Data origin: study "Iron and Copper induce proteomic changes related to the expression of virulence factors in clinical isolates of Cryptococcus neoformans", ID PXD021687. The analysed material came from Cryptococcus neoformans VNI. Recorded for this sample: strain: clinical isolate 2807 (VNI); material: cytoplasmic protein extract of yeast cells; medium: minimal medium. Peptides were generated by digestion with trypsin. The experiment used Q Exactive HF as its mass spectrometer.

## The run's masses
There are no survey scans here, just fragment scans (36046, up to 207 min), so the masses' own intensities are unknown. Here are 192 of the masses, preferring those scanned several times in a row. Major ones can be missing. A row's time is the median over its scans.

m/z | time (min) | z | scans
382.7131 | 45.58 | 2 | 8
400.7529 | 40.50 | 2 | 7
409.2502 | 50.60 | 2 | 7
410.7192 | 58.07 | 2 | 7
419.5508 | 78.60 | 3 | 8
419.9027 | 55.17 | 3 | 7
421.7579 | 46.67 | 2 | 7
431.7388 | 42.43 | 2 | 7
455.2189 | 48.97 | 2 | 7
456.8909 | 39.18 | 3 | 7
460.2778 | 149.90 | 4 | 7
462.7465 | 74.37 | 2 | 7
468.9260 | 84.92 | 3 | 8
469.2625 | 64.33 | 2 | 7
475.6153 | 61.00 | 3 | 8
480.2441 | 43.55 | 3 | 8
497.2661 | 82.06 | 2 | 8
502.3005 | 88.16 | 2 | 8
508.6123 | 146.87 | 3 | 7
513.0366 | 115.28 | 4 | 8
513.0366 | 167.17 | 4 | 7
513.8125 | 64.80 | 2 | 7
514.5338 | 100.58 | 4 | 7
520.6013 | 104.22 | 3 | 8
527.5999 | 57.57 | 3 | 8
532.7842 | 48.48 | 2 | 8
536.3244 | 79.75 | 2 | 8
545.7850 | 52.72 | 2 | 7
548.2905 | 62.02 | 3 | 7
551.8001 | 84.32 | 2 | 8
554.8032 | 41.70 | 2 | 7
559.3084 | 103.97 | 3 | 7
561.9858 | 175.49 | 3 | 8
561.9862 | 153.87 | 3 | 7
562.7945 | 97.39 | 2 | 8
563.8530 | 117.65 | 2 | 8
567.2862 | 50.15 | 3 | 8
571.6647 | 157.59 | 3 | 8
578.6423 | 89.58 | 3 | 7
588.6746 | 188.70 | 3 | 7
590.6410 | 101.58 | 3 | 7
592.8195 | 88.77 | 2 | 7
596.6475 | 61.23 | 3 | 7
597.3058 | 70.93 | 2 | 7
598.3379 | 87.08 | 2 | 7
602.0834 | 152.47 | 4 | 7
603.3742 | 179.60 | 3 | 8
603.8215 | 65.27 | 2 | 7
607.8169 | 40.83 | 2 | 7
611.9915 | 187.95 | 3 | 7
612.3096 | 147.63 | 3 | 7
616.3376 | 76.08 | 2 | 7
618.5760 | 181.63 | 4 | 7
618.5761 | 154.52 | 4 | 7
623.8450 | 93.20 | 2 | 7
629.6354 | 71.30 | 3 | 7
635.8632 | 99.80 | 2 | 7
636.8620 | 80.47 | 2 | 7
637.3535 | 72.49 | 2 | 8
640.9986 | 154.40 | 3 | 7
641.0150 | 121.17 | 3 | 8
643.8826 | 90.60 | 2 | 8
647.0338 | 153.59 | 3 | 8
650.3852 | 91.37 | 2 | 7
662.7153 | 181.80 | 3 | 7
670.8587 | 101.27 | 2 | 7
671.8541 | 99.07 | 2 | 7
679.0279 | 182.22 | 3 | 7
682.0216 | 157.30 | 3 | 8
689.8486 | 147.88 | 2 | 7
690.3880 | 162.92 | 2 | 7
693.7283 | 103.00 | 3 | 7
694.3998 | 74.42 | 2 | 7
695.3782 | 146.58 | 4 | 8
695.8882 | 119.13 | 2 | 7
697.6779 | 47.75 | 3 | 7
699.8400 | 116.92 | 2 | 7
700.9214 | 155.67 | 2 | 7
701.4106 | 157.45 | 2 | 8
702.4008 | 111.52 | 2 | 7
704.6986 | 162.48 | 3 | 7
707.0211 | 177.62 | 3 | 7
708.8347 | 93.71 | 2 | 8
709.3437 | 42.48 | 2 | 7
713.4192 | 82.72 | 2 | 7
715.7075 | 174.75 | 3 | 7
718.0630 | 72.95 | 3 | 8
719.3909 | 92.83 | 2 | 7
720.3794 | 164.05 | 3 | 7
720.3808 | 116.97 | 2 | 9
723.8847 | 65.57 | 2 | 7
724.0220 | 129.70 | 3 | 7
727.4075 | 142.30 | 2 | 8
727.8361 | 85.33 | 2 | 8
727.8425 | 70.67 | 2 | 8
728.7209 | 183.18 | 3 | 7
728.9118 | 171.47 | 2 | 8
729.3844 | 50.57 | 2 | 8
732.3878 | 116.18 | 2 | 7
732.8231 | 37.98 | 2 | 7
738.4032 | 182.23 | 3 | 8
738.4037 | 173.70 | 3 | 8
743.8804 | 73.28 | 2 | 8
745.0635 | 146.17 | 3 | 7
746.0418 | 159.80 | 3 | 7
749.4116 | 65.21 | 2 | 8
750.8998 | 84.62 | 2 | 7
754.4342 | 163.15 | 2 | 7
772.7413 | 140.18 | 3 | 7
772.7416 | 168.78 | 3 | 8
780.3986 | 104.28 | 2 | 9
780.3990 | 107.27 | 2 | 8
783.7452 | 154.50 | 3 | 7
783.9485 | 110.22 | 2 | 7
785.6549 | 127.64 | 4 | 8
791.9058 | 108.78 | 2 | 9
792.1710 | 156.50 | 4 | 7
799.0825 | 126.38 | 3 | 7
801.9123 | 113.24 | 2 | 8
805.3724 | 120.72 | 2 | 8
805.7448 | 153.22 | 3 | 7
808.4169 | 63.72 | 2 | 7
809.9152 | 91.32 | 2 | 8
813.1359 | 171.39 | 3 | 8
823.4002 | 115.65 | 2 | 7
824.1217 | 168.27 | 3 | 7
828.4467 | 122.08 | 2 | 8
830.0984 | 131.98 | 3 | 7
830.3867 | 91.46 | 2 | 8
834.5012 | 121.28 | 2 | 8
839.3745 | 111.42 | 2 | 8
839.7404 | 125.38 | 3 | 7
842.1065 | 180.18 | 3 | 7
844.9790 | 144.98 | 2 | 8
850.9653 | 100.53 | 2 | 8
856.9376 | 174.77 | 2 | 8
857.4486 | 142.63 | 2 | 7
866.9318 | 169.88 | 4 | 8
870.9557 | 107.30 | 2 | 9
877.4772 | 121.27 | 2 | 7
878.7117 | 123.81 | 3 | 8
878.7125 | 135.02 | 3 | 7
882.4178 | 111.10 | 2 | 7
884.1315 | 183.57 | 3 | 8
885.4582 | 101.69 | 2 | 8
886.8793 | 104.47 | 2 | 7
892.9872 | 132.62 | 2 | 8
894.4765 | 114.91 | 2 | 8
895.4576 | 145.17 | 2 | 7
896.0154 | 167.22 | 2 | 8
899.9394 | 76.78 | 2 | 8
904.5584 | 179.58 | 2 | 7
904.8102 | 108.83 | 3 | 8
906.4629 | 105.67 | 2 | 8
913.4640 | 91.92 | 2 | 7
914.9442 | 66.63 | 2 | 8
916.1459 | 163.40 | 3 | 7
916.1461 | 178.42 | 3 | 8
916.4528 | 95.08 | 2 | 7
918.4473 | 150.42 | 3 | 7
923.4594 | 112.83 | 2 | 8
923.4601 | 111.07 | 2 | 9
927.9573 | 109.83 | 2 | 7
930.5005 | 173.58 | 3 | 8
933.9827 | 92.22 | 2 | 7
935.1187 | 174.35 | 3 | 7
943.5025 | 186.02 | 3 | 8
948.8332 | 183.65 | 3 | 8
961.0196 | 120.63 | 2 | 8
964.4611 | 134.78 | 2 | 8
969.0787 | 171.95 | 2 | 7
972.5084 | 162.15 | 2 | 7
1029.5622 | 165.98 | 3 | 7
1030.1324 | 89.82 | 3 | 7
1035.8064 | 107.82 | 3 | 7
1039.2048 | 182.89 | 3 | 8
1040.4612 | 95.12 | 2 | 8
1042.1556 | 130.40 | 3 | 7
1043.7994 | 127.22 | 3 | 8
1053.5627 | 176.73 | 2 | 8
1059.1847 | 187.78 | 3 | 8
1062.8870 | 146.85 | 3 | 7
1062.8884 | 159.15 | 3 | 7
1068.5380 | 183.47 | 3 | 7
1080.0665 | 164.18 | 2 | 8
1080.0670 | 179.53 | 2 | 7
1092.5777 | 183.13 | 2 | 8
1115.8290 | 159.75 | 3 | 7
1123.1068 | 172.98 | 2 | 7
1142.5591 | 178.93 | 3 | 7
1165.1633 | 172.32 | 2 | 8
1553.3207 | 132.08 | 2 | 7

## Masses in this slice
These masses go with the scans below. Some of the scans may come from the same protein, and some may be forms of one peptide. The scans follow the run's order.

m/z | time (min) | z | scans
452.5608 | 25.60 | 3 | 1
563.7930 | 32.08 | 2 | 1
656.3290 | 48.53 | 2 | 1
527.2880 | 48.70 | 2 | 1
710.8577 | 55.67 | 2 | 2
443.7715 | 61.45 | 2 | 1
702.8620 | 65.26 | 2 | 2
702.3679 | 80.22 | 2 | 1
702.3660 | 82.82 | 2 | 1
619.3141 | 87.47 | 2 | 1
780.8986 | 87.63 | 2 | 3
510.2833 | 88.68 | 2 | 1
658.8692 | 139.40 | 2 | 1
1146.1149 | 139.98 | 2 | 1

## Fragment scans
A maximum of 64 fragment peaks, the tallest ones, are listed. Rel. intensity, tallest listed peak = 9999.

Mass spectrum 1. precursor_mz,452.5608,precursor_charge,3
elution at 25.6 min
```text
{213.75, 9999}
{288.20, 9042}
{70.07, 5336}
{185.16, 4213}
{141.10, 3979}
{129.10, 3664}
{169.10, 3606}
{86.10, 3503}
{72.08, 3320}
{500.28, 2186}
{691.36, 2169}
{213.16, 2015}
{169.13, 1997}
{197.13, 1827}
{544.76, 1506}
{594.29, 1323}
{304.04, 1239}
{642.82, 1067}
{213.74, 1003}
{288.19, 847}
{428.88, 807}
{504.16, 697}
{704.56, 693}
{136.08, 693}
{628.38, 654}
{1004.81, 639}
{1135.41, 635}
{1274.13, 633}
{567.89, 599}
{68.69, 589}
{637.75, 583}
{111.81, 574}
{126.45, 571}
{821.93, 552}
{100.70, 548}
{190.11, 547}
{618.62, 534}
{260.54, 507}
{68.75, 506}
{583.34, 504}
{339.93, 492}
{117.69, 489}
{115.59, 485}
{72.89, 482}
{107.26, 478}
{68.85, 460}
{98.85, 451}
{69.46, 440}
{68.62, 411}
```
Shortlist: {"APVNGEC[Carbamidomethyl]KPDIR": "99%"}
Fragment matches: 288.20 = y2+ | 500.28 = y4+ | 628.38 = y5+ | 544.76 = y9++ | 594.29 = y10++ | 642.82 = y11++ | 428.88 = y11+++ | 169.10 = b2+ | 141.10 = a2+ | 169.13 = int PV-CO | 197.13 = int PV | 70.07 = immonium P | 72.08 = immonium V | 86.10 = immonium L/I

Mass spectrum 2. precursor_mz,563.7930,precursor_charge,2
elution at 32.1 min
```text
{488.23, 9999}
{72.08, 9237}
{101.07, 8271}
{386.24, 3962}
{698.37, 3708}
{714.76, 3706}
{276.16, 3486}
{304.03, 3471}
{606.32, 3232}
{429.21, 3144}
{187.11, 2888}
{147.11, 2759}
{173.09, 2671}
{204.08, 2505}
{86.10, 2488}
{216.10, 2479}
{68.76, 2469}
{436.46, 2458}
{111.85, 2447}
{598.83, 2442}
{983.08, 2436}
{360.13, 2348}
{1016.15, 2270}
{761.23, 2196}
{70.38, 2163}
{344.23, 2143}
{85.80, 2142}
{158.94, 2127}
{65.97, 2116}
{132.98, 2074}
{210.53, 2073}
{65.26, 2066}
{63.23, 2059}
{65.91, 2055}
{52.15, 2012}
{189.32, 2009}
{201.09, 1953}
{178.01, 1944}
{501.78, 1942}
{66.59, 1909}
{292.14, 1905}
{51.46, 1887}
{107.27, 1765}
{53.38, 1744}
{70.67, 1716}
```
Shortlist: {"VSQNPIPDEK": "98%"}
Fragment matches: 147.11 = y1+ | 276.16 = y2+ | 488.23 = y4+ | 698.37 = y6+ | 187.11 = b2+ | 429.21 = b4+ | 72.08 = immonium V | 86.10 = immonium L/I | 101.07 = immonium Q

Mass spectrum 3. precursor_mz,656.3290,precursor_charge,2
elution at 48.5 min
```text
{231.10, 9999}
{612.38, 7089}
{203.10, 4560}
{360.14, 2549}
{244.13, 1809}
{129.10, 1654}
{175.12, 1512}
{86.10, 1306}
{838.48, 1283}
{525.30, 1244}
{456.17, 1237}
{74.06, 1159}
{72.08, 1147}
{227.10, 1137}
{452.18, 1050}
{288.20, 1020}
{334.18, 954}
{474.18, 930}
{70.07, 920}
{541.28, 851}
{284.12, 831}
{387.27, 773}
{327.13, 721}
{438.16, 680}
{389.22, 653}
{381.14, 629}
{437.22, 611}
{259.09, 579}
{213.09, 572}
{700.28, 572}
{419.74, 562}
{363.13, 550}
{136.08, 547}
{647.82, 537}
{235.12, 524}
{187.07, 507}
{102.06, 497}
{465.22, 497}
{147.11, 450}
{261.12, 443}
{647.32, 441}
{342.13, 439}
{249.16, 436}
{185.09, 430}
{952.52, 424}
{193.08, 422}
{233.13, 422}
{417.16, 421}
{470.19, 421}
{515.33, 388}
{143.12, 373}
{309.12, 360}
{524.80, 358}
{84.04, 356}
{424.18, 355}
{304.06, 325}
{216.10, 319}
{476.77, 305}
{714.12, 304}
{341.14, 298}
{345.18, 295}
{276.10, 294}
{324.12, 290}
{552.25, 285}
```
Shortlist: {"TEEGGPEPGAVLR": "99%"}
Fragment matches: 175.12 = y1+ | 288.20 = y2+ | 387.27 = y3+ | 515.33 = y5+ | 612.38 = y6+ | 838.48 = y8+ | 419.74 = y8++ | 952.52 = y10+ | 476.77 = y10++ | 541.28 = y11++ | 231.10 = b2+ | 360.14 = b3+ | 417.16 = b4+ | 474.18 = b5+ | 700.28 = b7+ | 213.09 = b2-H2O+ | 342.13 = b3-H2O+ | 456.17 = b5-H2O+ | 74.06 = a1+ | 203.10 = a2+ | 647.32 = parent-H2O++ | 187.07 = int EG | 227.10 = int PE | 259.09 = int EE | 284.12 = int GPE | 341.14 = int EGGP | 70.07 = immonium P | 72.08 = immonium V | 84.04 = immonium E-H2O | 86.10 = immonium L/I | 102.06 = immonium E | 647.82 = parent-H2O++ isotope

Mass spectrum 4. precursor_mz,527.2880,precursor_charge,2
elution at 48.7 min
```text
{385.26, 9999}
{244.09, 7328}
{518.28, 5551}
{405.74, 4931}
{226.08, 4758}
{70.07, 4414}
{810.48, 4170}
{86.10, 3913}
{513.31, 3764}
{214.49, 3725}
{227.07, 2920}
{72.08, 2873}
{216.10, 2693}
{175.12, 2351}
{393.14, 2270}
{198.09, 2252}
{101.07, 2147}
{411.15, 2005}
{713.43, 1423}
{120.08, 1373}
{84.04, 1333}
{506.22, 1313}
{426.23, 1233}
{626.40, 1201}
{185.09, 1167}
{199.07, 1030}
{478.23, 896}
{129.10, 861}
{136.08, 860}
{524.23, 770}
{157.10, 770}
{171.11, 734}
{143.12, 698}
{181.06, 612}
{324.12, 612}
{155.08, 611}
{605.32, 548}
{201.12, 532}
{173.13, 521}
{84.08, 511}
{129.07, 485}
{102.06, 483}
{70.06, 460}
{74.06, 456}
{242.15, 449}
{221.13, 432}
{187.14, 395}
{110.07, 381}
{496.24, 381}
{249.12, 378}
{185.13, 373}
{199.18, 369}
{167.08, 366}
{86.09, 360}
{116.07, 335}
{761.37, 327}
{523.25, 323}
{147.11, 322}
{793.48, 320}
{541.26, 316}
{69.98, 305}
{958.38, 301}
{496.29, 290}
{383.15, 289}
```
Shortlist: {"QDPSLQPLR": "99%"}
Fragment matches: 175.12 = y1+ | 385.26 = y3+ | 513.31 = y4+ | 626.40 = y5+ | 713.43 = y6+ | 810.48 = y7+ | 405.74 = y7++ | 244.09 = b2+ | 541.26 = b5+ | 496.29 = y4-NH3+ | 226.08 = b2-H2O+ | 227.07 = b2-NH3+ | 324.12 = b3-NH3+ | 411.15 = b4-NH3+ | 523.25 = b5-H2O+ | 524.23 = b5-NH3+ | 101.07 = a1+ | 216.10 = a2+ | 518.28 = parent-H2O++ | 157.10 = int PS-CO | 167.08 = int PS-H2O | 173.13 = int SL-CO | 185.09 = int PS | 201.12 = int SL | 242.15 = int LQ | 426.23 = int PSLQ | 70.07 = immonium P | 84.04 = immonium Q-NH3 | 86.10 = immonium L/I

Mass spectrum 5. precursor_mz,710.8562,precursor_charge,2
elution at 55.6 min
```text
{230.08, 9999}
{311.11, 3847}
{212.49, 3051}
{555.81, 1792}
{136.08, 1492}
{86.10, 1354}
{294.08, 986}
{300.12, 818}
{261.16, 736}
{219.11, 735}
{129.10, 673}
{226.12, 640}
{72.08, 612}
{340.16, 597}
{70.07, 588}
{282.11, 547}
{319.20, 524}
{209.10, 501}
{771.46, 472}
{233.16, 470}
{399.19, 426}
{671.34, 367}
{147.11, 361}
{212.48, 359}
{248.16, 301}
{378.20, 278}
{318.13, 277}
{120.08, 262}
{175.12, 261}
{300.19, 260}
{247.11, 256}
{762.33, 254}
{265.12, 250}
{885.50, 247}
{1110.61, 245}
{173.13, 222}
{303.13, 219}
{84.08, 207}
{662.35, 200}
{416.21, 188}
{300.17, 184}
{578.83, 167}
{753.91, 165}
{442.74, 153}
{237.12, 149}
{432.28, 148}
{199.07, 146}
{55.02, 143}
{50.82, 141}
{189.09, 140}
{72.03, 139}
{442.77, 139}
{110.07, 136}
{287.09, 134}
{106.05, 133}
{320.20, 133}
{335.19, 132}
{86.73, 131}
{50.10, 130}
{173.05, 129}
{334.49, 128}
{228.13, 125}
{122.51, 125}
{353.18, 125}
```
Shortlist: {"YM[Oxidation]PQNPELIATK": "90%"}
Fragment matches: 147.11 = y1+ | 248.16 = y2+ | 319.20 = y3+ | 432.28 = y4+ | 771.46 = y7+ | 885.50 = y8+ | 1110.61 = y10+ | 555.81 = y10++ | 311.11 = b2+ | 129.10 = y1-H2O+ | 247.11 = b2-CH4SO+ | 340.16 = int PQN | 70.07 = immonium P | 84.08 = immonium K-NH3 | 86.10 = immonium L/I | 136.08 = immonium Y

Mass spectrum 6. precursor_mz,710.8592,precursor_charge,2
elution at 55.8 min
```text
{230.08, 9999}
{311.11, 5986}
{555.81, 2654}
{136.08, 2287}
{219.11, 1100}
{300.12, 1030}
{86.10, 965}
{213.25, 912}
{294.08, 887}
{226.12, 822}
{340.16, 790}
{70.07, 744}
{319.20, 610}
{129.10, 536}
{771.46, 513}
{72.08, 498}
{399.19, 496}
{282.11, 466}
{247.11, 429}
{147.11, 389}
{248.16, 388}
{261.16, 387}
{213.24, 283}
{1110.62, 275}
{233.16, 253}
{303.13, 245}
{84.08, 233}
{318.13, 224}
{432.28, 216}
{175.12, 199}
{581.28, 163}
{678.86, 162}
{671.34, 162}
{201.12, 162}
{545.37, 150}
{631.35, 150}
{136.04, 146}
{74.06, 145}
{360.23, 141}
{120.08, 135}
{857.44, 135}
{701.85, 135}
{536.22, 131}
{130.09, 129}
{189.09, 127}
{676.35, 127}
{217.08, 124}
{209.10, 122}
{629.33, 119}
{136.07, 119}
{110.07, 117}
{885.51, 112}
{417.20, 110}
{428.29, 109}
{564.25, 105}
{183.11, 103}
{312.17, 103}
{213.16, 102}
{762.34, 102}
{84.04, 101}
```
Same precursor as scan 5 and at about the same time. Shared peaks include that scan's y1+, y2+, y3+, y4+, y7+, y8+, y10+ and y10++.
Shortlist: {"YM[Oxidation]PQNPELIATK": "99%"}
Fragment matches: 147.11 = y1+ | 248.16 = y2+ | 319.20 = y3+ | 432.28 = y4+ | 545.37 = y5+ | 771.46 = y7+ | 885.51 = y8+ | 1110.62 = y10+ | 555.81 = y10++ | 629.33 = y11++ | 311.11 = b2+ | 536.22 = b4+ | 129.10 = y1-H2O+ | 130.09 = y1-NH3+ | 247.11 = b2-CH4SO+ | 678.86 = parent-CH4SO++ | 701.85 = parent-H2O++ | 226.12 = int PQ | 340.16 = int PQN | 70.07 = immonium P | 74.06 = immonium T | 84.04 = immonium E-H2O | 84.08 = immonium K-NH3 | 86.10 = immonium L/I | 136.08 = immonium Y

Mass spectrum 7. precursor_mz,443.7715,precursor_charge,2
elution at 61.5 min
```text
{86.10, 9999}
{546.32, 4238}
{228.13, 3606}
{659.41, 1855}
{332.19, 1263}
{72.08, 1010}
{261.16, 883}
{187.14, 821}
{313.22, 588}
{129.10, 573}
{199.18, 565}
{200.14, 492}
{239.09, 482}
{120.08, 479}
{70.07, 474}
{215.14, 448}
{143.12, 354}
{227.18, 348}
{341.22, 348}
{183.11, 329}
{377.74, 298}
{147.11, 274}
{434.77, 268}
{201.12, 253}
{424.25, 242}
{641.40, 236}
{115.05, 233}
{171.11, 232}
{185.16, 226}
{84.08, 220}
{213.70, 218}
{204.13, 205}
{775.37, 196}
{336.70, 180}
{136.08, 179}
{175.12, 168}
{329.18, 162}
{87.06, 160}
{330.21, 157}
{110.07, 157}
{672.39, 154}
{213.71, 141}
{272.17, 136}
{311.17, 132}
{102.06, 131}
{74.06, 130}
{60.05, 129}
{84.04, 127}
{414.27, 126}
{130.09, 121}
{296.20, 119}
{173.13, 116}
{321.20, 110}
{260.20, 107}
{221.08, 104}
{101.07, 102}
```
Shortlist: {"GGLLTIAGGK": "99%"}
Fragment matches: 147.11 = y1+ | 204.13 = y2+ | 261.16 = y3+ | 332.19 = y4+ | 546.32 = y6+ | 659.41 = y7+ | 330.21 = y7++ | 115.05 = b2+ | 228.13 = b3+ | 341.22 = b4+ | 129.10 = y1-H2O+ | 130.09 = y1-NH3+ | 641.40 = y7-H2O+ | 321.20 = y7-H2O++ | 377.74 = y8-H2O++ | 424.25 = b5-H2O+ | 87.06 = a2+ | 200.14 = a3+ | 313.22 = a4+ | 434.77 = parent-H2O++ | 143.12 = int GL-CO | 171.11 = int GL | 187.14 = int LT-CO | 199.18 = int LL-CO | 215.14 = int LT | 227.18 = int LL | 74.06 = immonium T | 84.08 = immonium K-NH3 | 86.10 = immonium L/I

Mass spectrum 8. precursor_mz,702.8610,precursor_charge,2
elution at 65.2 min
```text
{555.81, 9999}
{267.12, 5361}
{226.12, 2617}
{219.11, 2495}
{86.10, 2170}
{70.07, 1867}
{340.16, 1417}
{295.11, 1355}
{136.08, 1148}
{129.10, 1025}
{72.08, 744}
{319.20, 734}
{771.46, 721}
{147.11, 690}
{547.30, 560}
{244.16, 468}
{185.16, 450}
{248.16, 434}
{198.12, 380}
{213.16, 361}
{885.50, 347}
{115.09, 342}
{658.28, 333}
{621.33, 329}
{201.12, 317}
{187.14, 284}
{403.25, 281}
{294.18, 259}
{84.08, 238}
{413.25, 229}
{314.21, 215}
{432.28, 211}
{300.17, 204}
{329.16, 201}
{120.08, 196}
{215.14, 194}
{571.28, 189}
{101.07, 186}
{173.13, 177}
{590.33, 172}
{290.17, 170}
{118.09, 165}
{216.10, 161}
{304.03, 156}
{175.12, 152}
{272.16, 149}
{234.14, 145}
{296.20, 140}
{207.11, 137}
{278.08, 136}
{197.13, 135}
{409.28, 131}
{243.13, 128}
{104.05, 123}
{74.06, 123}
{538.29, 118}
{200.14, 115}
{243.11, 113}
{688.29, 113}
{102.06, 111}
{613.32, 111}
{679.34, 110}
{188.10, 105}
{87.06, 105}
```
Relative to scan 5, this peptide measures about 15.99 Da lighter. Shared peaks include that scan's y1+, y2+, y3+, y4+, y7+, y8+ and y10++. Shifted by that mass: scan 5's b2+ to 295.11.
Shortlist: {"YMPQNPELIATK": "99%"}
Fragment matches: 147.11 = y1+ | 248.16 = y2+ | 319.20 = y3+ | 432.28 = y4+ | 771.46 = y7+ | 885.50 = y8+ | 555.81 = y10++ | 621.33 = y11++ | 295.11 = b2+ | 129.10 = y1-H2O+ | 547.30 = y10-NH3++ | 267.12 = a2+ | 198.12 = int PQ-CO | 215.14 = int EL-CO | 226.12 = int PQ | 243.11 = int QN | 243.13 = int EL | 340.16 = int PQN | 679.34 = int PQNPEL | 70.07 = immonium P | 74.06 = immonium T | 84.08 = immonium K-NH3 | 86.10 = immonium L/I | 87.06 = immonium N | 101.07 = immonium Q | 102.06 = immonium E | 104.05 = immonium M | 136.08 = immonium Y

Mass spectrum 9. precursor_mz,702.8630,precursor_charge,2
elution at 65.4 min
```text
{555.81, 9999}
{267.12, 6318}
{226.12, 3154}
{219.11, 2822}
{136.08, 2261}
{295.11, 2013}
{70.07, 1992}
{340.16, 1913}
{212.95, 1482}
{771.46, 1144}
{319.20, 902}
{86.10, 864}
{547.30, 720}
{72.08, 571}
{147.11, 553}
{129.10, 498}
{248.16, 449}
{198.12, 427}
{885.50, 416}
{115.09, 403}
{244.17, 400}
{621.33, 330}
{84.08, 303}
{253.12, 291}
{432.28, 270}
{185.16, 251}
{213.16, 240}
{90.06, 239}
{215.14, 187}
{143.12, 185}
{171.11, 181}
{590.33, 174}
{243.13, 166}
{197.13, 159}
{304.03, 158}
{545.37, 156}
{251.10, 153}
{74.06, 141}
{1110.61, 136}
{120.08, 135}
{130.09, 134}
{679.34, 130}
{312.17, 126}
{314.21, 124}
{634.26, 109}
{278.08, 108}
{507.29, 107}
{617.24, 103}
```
The same precursor as scan 8 and at about the same time. Shared peaks include scan 8's y1+, y2+, y3+, y4+, y7+, y8+, y10++ and y11++.
Shortlist: {"YMPQNPELIATK": "99%"}
Fragment matches: 147.11 = y1+ | 248.16 = y2+ | 319.20 = y3+ | 432.28 = y4+ | 545.37 = y5+ | 771.46 = y7+ | 885.50 = y8+ | 507.29 = y9++ | 1110.61 = y10+ | 555.81 = y10++ | 621.33 = y11++ | 295.11 = b2+ | 634.26 = b5+ | 129.10 = y1-H2O+ | 130.09 = y1-NH3+ | 547.30 = y10-NH3++ | 617.24 = b5-NH3+ | 267.12 = a2+ | 198.12 = int PQ-CO | 215.14 = int EL-CO | 226.12 = int PQ | 243.13 = int EL | 340.16 = int PQN | 679.34 = int PQNPEL | 70.07 = immonium P | 74.06 = immonium T | 84.08 = immonium K-NH3 | 86.10 = immonium L/I | 136.08 = immonium Y

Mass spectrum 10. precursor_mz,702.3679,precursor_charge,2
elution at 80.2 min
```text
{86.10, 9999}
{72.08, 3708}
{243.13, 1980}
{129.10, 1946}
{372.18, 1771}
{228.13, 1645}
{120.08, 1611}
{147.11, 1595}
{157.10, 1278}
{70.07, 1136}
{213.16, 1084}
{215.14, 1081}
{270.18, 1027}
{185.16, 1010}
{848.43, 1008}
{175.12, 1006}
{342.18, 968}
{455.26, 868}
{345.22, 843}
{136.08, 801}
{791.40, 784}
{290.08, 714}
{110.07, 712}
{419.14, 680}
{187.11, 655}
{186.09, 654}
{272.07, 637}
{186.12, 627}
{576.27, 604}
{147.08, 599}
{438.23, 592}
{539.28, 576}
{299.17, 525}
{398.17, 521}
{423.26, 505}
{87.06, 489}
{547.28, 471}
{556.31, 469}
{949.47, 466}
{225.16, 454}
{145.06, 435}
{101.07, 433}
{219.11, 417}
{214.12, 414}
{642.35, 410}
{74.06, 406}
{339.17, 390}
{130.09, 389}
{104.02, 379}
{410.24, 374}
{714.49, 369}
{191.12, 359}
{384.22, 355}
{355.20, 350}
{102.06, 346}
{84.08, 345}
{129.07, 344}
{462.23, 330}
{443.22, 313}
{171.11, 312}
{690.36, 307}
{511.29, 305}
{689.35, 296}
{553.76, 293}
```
Shortlist: {"GVINATGPFSDGLR": "65%", "GVINATGPFSDGIR": "30%"}
Mass alone cannot separate the I and L versions.
Fragment matches, taking the likeliest candidate: 175.12 = y1+ | 345.22 = y3+ | 547.28 = y5+ | 791.40 = y7+ | 848.43 = y8+ | 949.47 = y9+ | 157.10 = b2+ | 270.18 = b3+ | 384.22 = b4+ | 455.26 = b5+ | 556.31 = b6+ | 443.22 = y4-NH3+ | 438.23 = b5-NH3+ | 539.28 = b6-NH3+ | 129.10 = a2+ | 171.11 = int GL | 185.16 = int VI-CO | 186.09 = int NA | 213.16 = int VI | 228.13 = int IN | 299.17 = int INA | 70.07 = immonium P | 72.08 = immonium V | 74.06 = immonium T | 86.10 = immonium L/I | 87.06 = immonium N | 120.08 = immonium F

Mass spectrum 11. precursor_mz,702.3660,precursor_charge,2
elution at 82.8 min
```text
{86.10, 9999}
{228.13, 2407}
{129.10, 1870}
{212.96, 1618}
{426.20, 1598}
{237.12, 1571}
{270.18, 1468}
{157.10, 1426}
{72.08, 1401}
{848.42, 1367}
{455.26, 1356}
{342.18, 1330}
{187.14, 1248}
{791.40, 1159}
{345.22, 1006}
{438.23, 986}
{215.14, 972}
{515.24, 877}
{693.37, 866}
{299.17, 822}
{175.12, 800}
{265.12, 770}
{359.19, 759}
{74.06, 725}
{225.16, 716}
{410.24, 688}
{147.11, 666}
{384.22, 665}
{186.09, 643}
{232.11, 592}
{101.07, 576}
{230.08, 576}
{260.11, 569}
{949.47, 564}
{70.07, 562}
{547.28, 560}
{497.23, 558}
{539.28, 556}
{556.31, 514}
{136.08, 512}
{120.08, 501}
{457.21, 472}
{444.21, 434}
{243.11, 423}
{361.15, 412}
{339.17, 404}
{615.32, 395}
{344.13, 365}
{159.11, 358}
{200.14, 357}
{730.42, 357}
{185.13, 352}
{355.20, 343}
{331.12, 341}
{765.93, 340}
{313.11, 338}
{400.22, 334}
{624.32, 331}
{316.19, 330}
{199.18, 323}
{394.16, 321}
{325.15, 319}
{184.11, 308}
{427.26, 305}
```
Shortlist: {"GVINATGPFSDGLR": "65%", "GVINATGPFSDGIR": "30%"}
Mass alone cannot separate the I and L versions.
Fragment matches, taking the likeliest candidate: 175.12 = y1+ | 345.22 = y3+ | 547.28 = y5+ | 791.40 = y7+ | 848.42 = y8+ | 949.47 = y9+ | 624.32 = y12++ | 157.10 = b2+ | 270.18 = b3+ | 384.22 = b4+ | 455.26 = b5+ | 556.31 = b6+ | 615.32 = y12-H2O++ | 438.23 = b5-NH3+ | 539.28 = b6-NH3+ | 129.10 = a2+ | 427.26 = a5+ | 186.09 = int NA | 200.14 = int IN-CO | 228.13 = int IN | 299.17 = int INA | 400.22 = int INAT | 70.07 = immonium P | 72.08 = immonium V | 74.06 = immonium T | 86.10 = immonium L/I | 120.08 = immonium F

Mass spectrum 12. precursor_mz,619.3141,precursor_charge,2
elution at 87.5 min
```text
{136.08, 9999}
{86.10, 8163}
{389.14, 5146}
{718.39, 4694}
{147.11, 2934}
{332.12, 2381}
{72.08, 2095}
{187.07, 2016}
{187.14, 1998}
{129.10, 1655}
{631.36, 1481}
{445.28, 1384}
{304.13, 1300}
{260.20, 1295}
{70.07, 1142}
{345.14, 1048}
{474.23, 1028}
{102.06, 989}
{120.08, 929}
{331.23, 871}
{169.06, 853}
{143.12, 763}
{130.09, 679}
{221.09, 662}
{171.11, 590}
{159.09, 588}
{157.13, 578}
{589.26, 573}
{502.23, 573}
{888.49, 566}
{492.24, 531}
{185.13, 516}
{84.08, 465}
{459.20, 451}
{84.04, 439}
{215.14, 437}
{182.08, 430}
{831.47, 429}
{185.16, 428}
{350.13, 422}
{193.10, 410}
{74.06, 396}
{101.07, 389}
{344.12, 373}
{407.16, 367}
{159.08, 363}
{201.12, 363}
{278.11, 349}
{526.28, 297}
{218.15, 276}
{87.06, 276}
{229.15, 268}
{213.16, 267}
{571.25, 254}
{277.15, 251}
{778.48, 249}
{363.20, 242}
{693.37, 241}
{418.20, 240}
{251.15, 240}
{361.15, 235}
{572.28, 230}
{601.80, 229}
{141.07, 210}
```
Shortlist: {"EGYGLSWNALK": "99%"}
Fragment matches: 147.11 = y1+ | 260.20 = y2+ | 331.23 = y3+ | 445.28 = y4+ | 631.36 = y5+ | 718.39 = y6+ | 831.47 = y7+ | 888.49 = y8+ | 526.28 = y9++ | 187.07 = b2+ | 350.13 = b3+ | 407.16 = b4+ | 129.10 = y1-H2O+ | 130.09 = y1-NH3+ | 169.06 = b2-H2O+ | 332.12 = b3-H2O+ | 389.14 = b4-H2O+ | 502.23 = b5-H2O+ | 589.26 = b6-H2O+ | 102.06 = a1+ | 159.08 = a2+ | 143.12 = int GL-CO | 157.13 = int AL-CO | 171.11 = int GL | 185.13 = int AL | 193.10 = int GY-CO | 201.12 = int LS | 221.09 = int GY | 278.11 = int GYG | 459.20 = int SWNA | 84.04 = immonium E-H2O | 84.08 = immonium K-NH3 | 86.10 = immonium L/I | 87.06 = immonium N | 136.08 = immonium Y | 159.09 = immonium W

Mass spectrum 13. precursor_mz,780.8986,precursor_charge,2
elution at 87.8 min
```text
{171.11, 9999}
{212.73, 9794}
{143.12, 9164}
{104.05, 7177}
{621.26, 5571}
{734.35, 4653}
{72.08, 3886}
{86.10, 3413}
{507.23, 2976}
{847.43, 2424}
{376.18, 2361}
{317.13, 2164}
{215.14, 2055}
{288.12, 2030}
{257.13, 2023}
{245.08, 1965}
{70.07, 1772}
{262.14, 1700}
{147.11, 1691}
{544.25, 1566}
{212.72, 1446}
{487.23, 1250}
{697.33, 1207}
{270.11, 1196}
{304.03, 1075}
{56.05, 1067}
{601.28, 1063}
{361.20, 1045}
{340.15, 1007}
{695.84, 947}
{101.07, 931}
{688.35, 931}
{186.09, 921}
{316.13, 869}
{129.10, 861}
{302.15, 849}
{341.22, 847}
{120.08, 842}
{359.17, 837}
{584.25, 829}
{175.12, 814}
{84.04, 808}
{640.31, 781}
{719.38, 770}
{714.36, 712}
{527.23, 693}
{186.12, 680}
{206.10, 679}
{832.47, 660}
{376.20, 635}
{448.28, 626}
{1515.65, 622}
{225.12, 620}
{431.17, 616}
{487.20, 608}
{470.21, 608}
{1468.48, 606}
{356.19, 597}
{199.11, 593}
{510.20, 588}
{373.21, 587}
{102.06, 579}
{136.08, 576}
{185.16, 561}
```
Shortlist: no reliable match

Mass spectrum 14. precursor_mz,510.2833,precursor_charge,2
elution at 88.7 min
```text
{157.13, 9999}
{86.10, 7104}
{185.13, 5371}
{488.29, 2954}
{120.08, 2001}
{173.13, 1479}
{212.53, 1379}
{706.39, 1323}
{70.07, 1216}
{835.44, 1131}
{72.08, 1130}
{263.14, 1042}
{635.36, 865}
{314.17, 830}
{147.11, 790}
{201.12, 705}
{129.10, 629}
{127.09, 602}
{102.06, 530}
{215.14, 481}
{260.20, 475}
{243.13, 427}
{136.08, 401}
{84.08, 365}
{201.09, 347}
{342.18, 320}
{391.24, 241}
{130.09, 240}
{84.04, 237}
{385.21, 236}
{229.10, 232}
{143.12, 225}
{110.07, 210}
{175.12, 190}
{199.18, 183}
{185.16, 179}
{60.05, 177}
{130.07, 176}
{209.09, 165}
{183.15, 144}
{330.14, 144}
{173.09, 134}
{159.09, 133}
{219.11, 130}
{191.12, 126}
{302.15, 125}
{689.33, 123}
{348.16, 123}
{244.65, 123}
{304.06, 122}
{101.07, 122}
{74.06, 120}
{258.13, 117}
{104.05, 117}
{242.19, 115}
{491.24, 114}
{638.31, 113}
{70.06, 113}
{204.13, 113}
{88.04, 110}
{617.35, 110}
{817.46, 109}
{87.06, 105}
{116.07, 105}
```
Shortlist: {"ALEAFPMLK": "99%"}
Fragment matches: 147.11 = y1+ | 260.20 = y2+ | 391.24 = y3+ | 488.29 = y4+ | 244.65 = y4++ | 635.36 = y5+ | 706.39 = y6+ | 835.44 = y7+ | 185.13 = b2+ | 314.17 = b3+ | 385.21 = b4+ | 129.10 = y1-H2O+ | 130.09 = y1-NH3+ | 242.19 = y2-H2O+ | 157.13 = a2+ | 173.09 = int EA-CO | 191.12 = int AF-CO | 201.09 = int EA | 215.14 = int LE-CO | 219.11 = int AF | 229.10 = int PM | 243.13 = int LE | 330.14 = int EAF-H2O | 342.18 = int PML | 348.16 = int EAF | 70.07 = immonium P | 84.04 = immonium E-H2O | 84.08 = immonium K-NH3 | 86.10 = immonium L/I | 102.06 = immonium E | 104.05 = immonium M | 120.08 = immonium F

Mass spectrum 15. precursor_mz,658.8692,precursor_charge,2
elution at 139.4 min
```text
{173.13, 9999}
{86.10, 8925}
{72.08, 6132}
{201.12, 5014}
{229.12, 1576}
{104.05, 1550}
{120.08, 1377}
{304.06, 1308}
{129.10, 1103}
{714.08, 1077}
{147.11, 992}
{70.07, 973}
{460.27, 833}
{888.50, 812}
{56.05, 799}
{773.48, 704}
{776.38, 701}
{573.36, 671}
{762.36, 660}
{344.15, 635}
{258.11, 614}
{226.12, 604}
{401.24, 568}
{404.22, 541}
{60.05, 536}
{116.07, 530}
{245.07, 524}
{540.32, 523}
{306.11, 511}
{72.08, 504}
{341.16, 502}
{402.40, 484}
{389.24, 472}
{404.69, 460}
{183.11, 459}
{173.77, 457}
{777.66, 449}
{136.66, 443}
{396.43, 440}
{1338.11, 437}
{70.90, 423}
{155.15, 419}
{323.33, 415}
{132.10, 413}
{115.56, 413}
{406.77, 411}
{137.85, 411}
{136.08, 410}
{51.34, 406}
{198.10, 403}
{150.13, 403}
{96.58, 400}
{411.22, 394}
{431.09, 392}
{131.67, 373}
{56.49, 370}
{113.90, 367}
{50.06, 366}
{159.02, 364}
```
Shortlist: no reliable match

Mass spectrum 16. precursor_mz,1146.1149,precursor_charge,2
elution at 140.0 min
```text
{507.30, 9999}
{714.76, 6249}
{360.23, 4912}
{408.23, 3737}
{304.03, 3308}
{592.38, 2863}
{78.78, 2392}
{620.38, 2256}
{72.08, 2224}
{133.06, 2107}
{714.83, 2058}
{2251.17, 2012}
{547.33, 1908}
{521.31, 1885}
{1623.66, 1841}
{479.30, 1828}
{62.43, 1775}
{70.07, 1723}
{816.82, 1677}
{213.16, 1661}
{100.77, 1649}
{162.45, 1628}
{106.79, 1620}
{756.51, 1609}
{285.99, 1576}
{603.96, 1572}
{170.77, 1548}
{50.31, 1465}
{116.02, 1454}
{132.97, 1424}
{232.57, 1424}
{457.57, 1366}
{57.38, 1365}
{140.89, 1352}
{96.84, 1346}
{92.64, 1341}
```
Shortlist: {"VIFFLPWQGNVIAGTTDSPTK": "60%", "anything else": "40%"}
Fragment matches: 213.16 = b2+ | 360.23 = b3+ | 507.30 = b4+ | 620.38 = b5+ | 479.30 = a4+ | 592.38 = a5+ | 408.23 = int IFF | 521.31 = int IFFL | 70.07 = immonium P | 72.08 = immonium V

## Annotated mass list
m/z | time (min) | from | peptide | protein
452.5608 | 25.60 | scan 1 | APVNGEC[Carbamidomethyl]KPDIR | Histone acetyltransferase type B subunit 2 (J9VQJ0)
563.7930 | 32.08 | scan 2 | VSQNPIPDEK | Glycerol-3-phosphate dehydrogenase (J9VMS4)
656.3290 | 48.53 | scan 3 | TEEGGPEPGAVLR | Glycerol-3-phosphate dehydrogenase (J9VMS4)
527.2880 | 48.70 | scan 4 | QDPSLQPLR | Histone acetyltransferase type B subunit 2 (J9VQJ0)
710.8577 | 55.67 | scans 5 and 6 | YM[Oxidation]PQNPELIATK | Histone acetyltransferase type B subunit 2 (J9VQJ0)
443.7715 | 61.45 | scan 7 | GGLLTIAGGK | Glycerol-3-phosphate dehydrogenase (J9VMS4)
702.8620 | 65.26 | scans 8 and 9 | YMPQNPELIATK | Histone acetyltransferase type B subunit 2 (J9VQJ0)
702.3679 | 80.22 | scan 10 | GVINATGPFSDGLR (I or L uncertain) | Glycerol-3-phosphate dehydrogenase (J9VMS4)
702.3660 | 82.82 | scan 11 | GVINATGPFSDGLR (I or L uncertain) | Glycerol-3-phosphate dehydrogenase (J9VMS4)
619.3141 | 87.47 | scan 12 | EGYGLSWNALK | Histone acetyltransferase type B subunit 2 (J9VQJ0)
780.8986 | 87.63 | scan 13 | no label | -
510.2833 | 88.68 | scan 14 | ALEAFPMLK | Glycerol-3-phosphate dehydrogenase (J9VMS4)
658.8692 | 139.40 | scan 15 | no label | -
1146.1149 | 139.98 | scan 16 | VIFFLPWQGNVIAGTTDSPTK (uncertain) | Glycerol-3-phosphate dehydrogenase (J9VMS4), if the peptide is right

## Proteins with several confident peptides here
- Scans 1, 4, 5, 6, 8, 9 and 12: 4 peptides of Histone acetyltransferase type B subunit 2 (CNAG_03297, J9VQJ0). These scans cover residues 145-156, 174-185, 192-202 and 226-234 of its 435 residues.
- Scans 2, 3, 7, 10, 11 and 14: 5 peptides of Glycerol-3-phosphate dehydrogenase (CNAG_02814, J9VMS4). These scans cover residues 76-88, 230-238, 316-329, 392-401 and 458-467 of its 798 residues. Scan 16 may belong here too.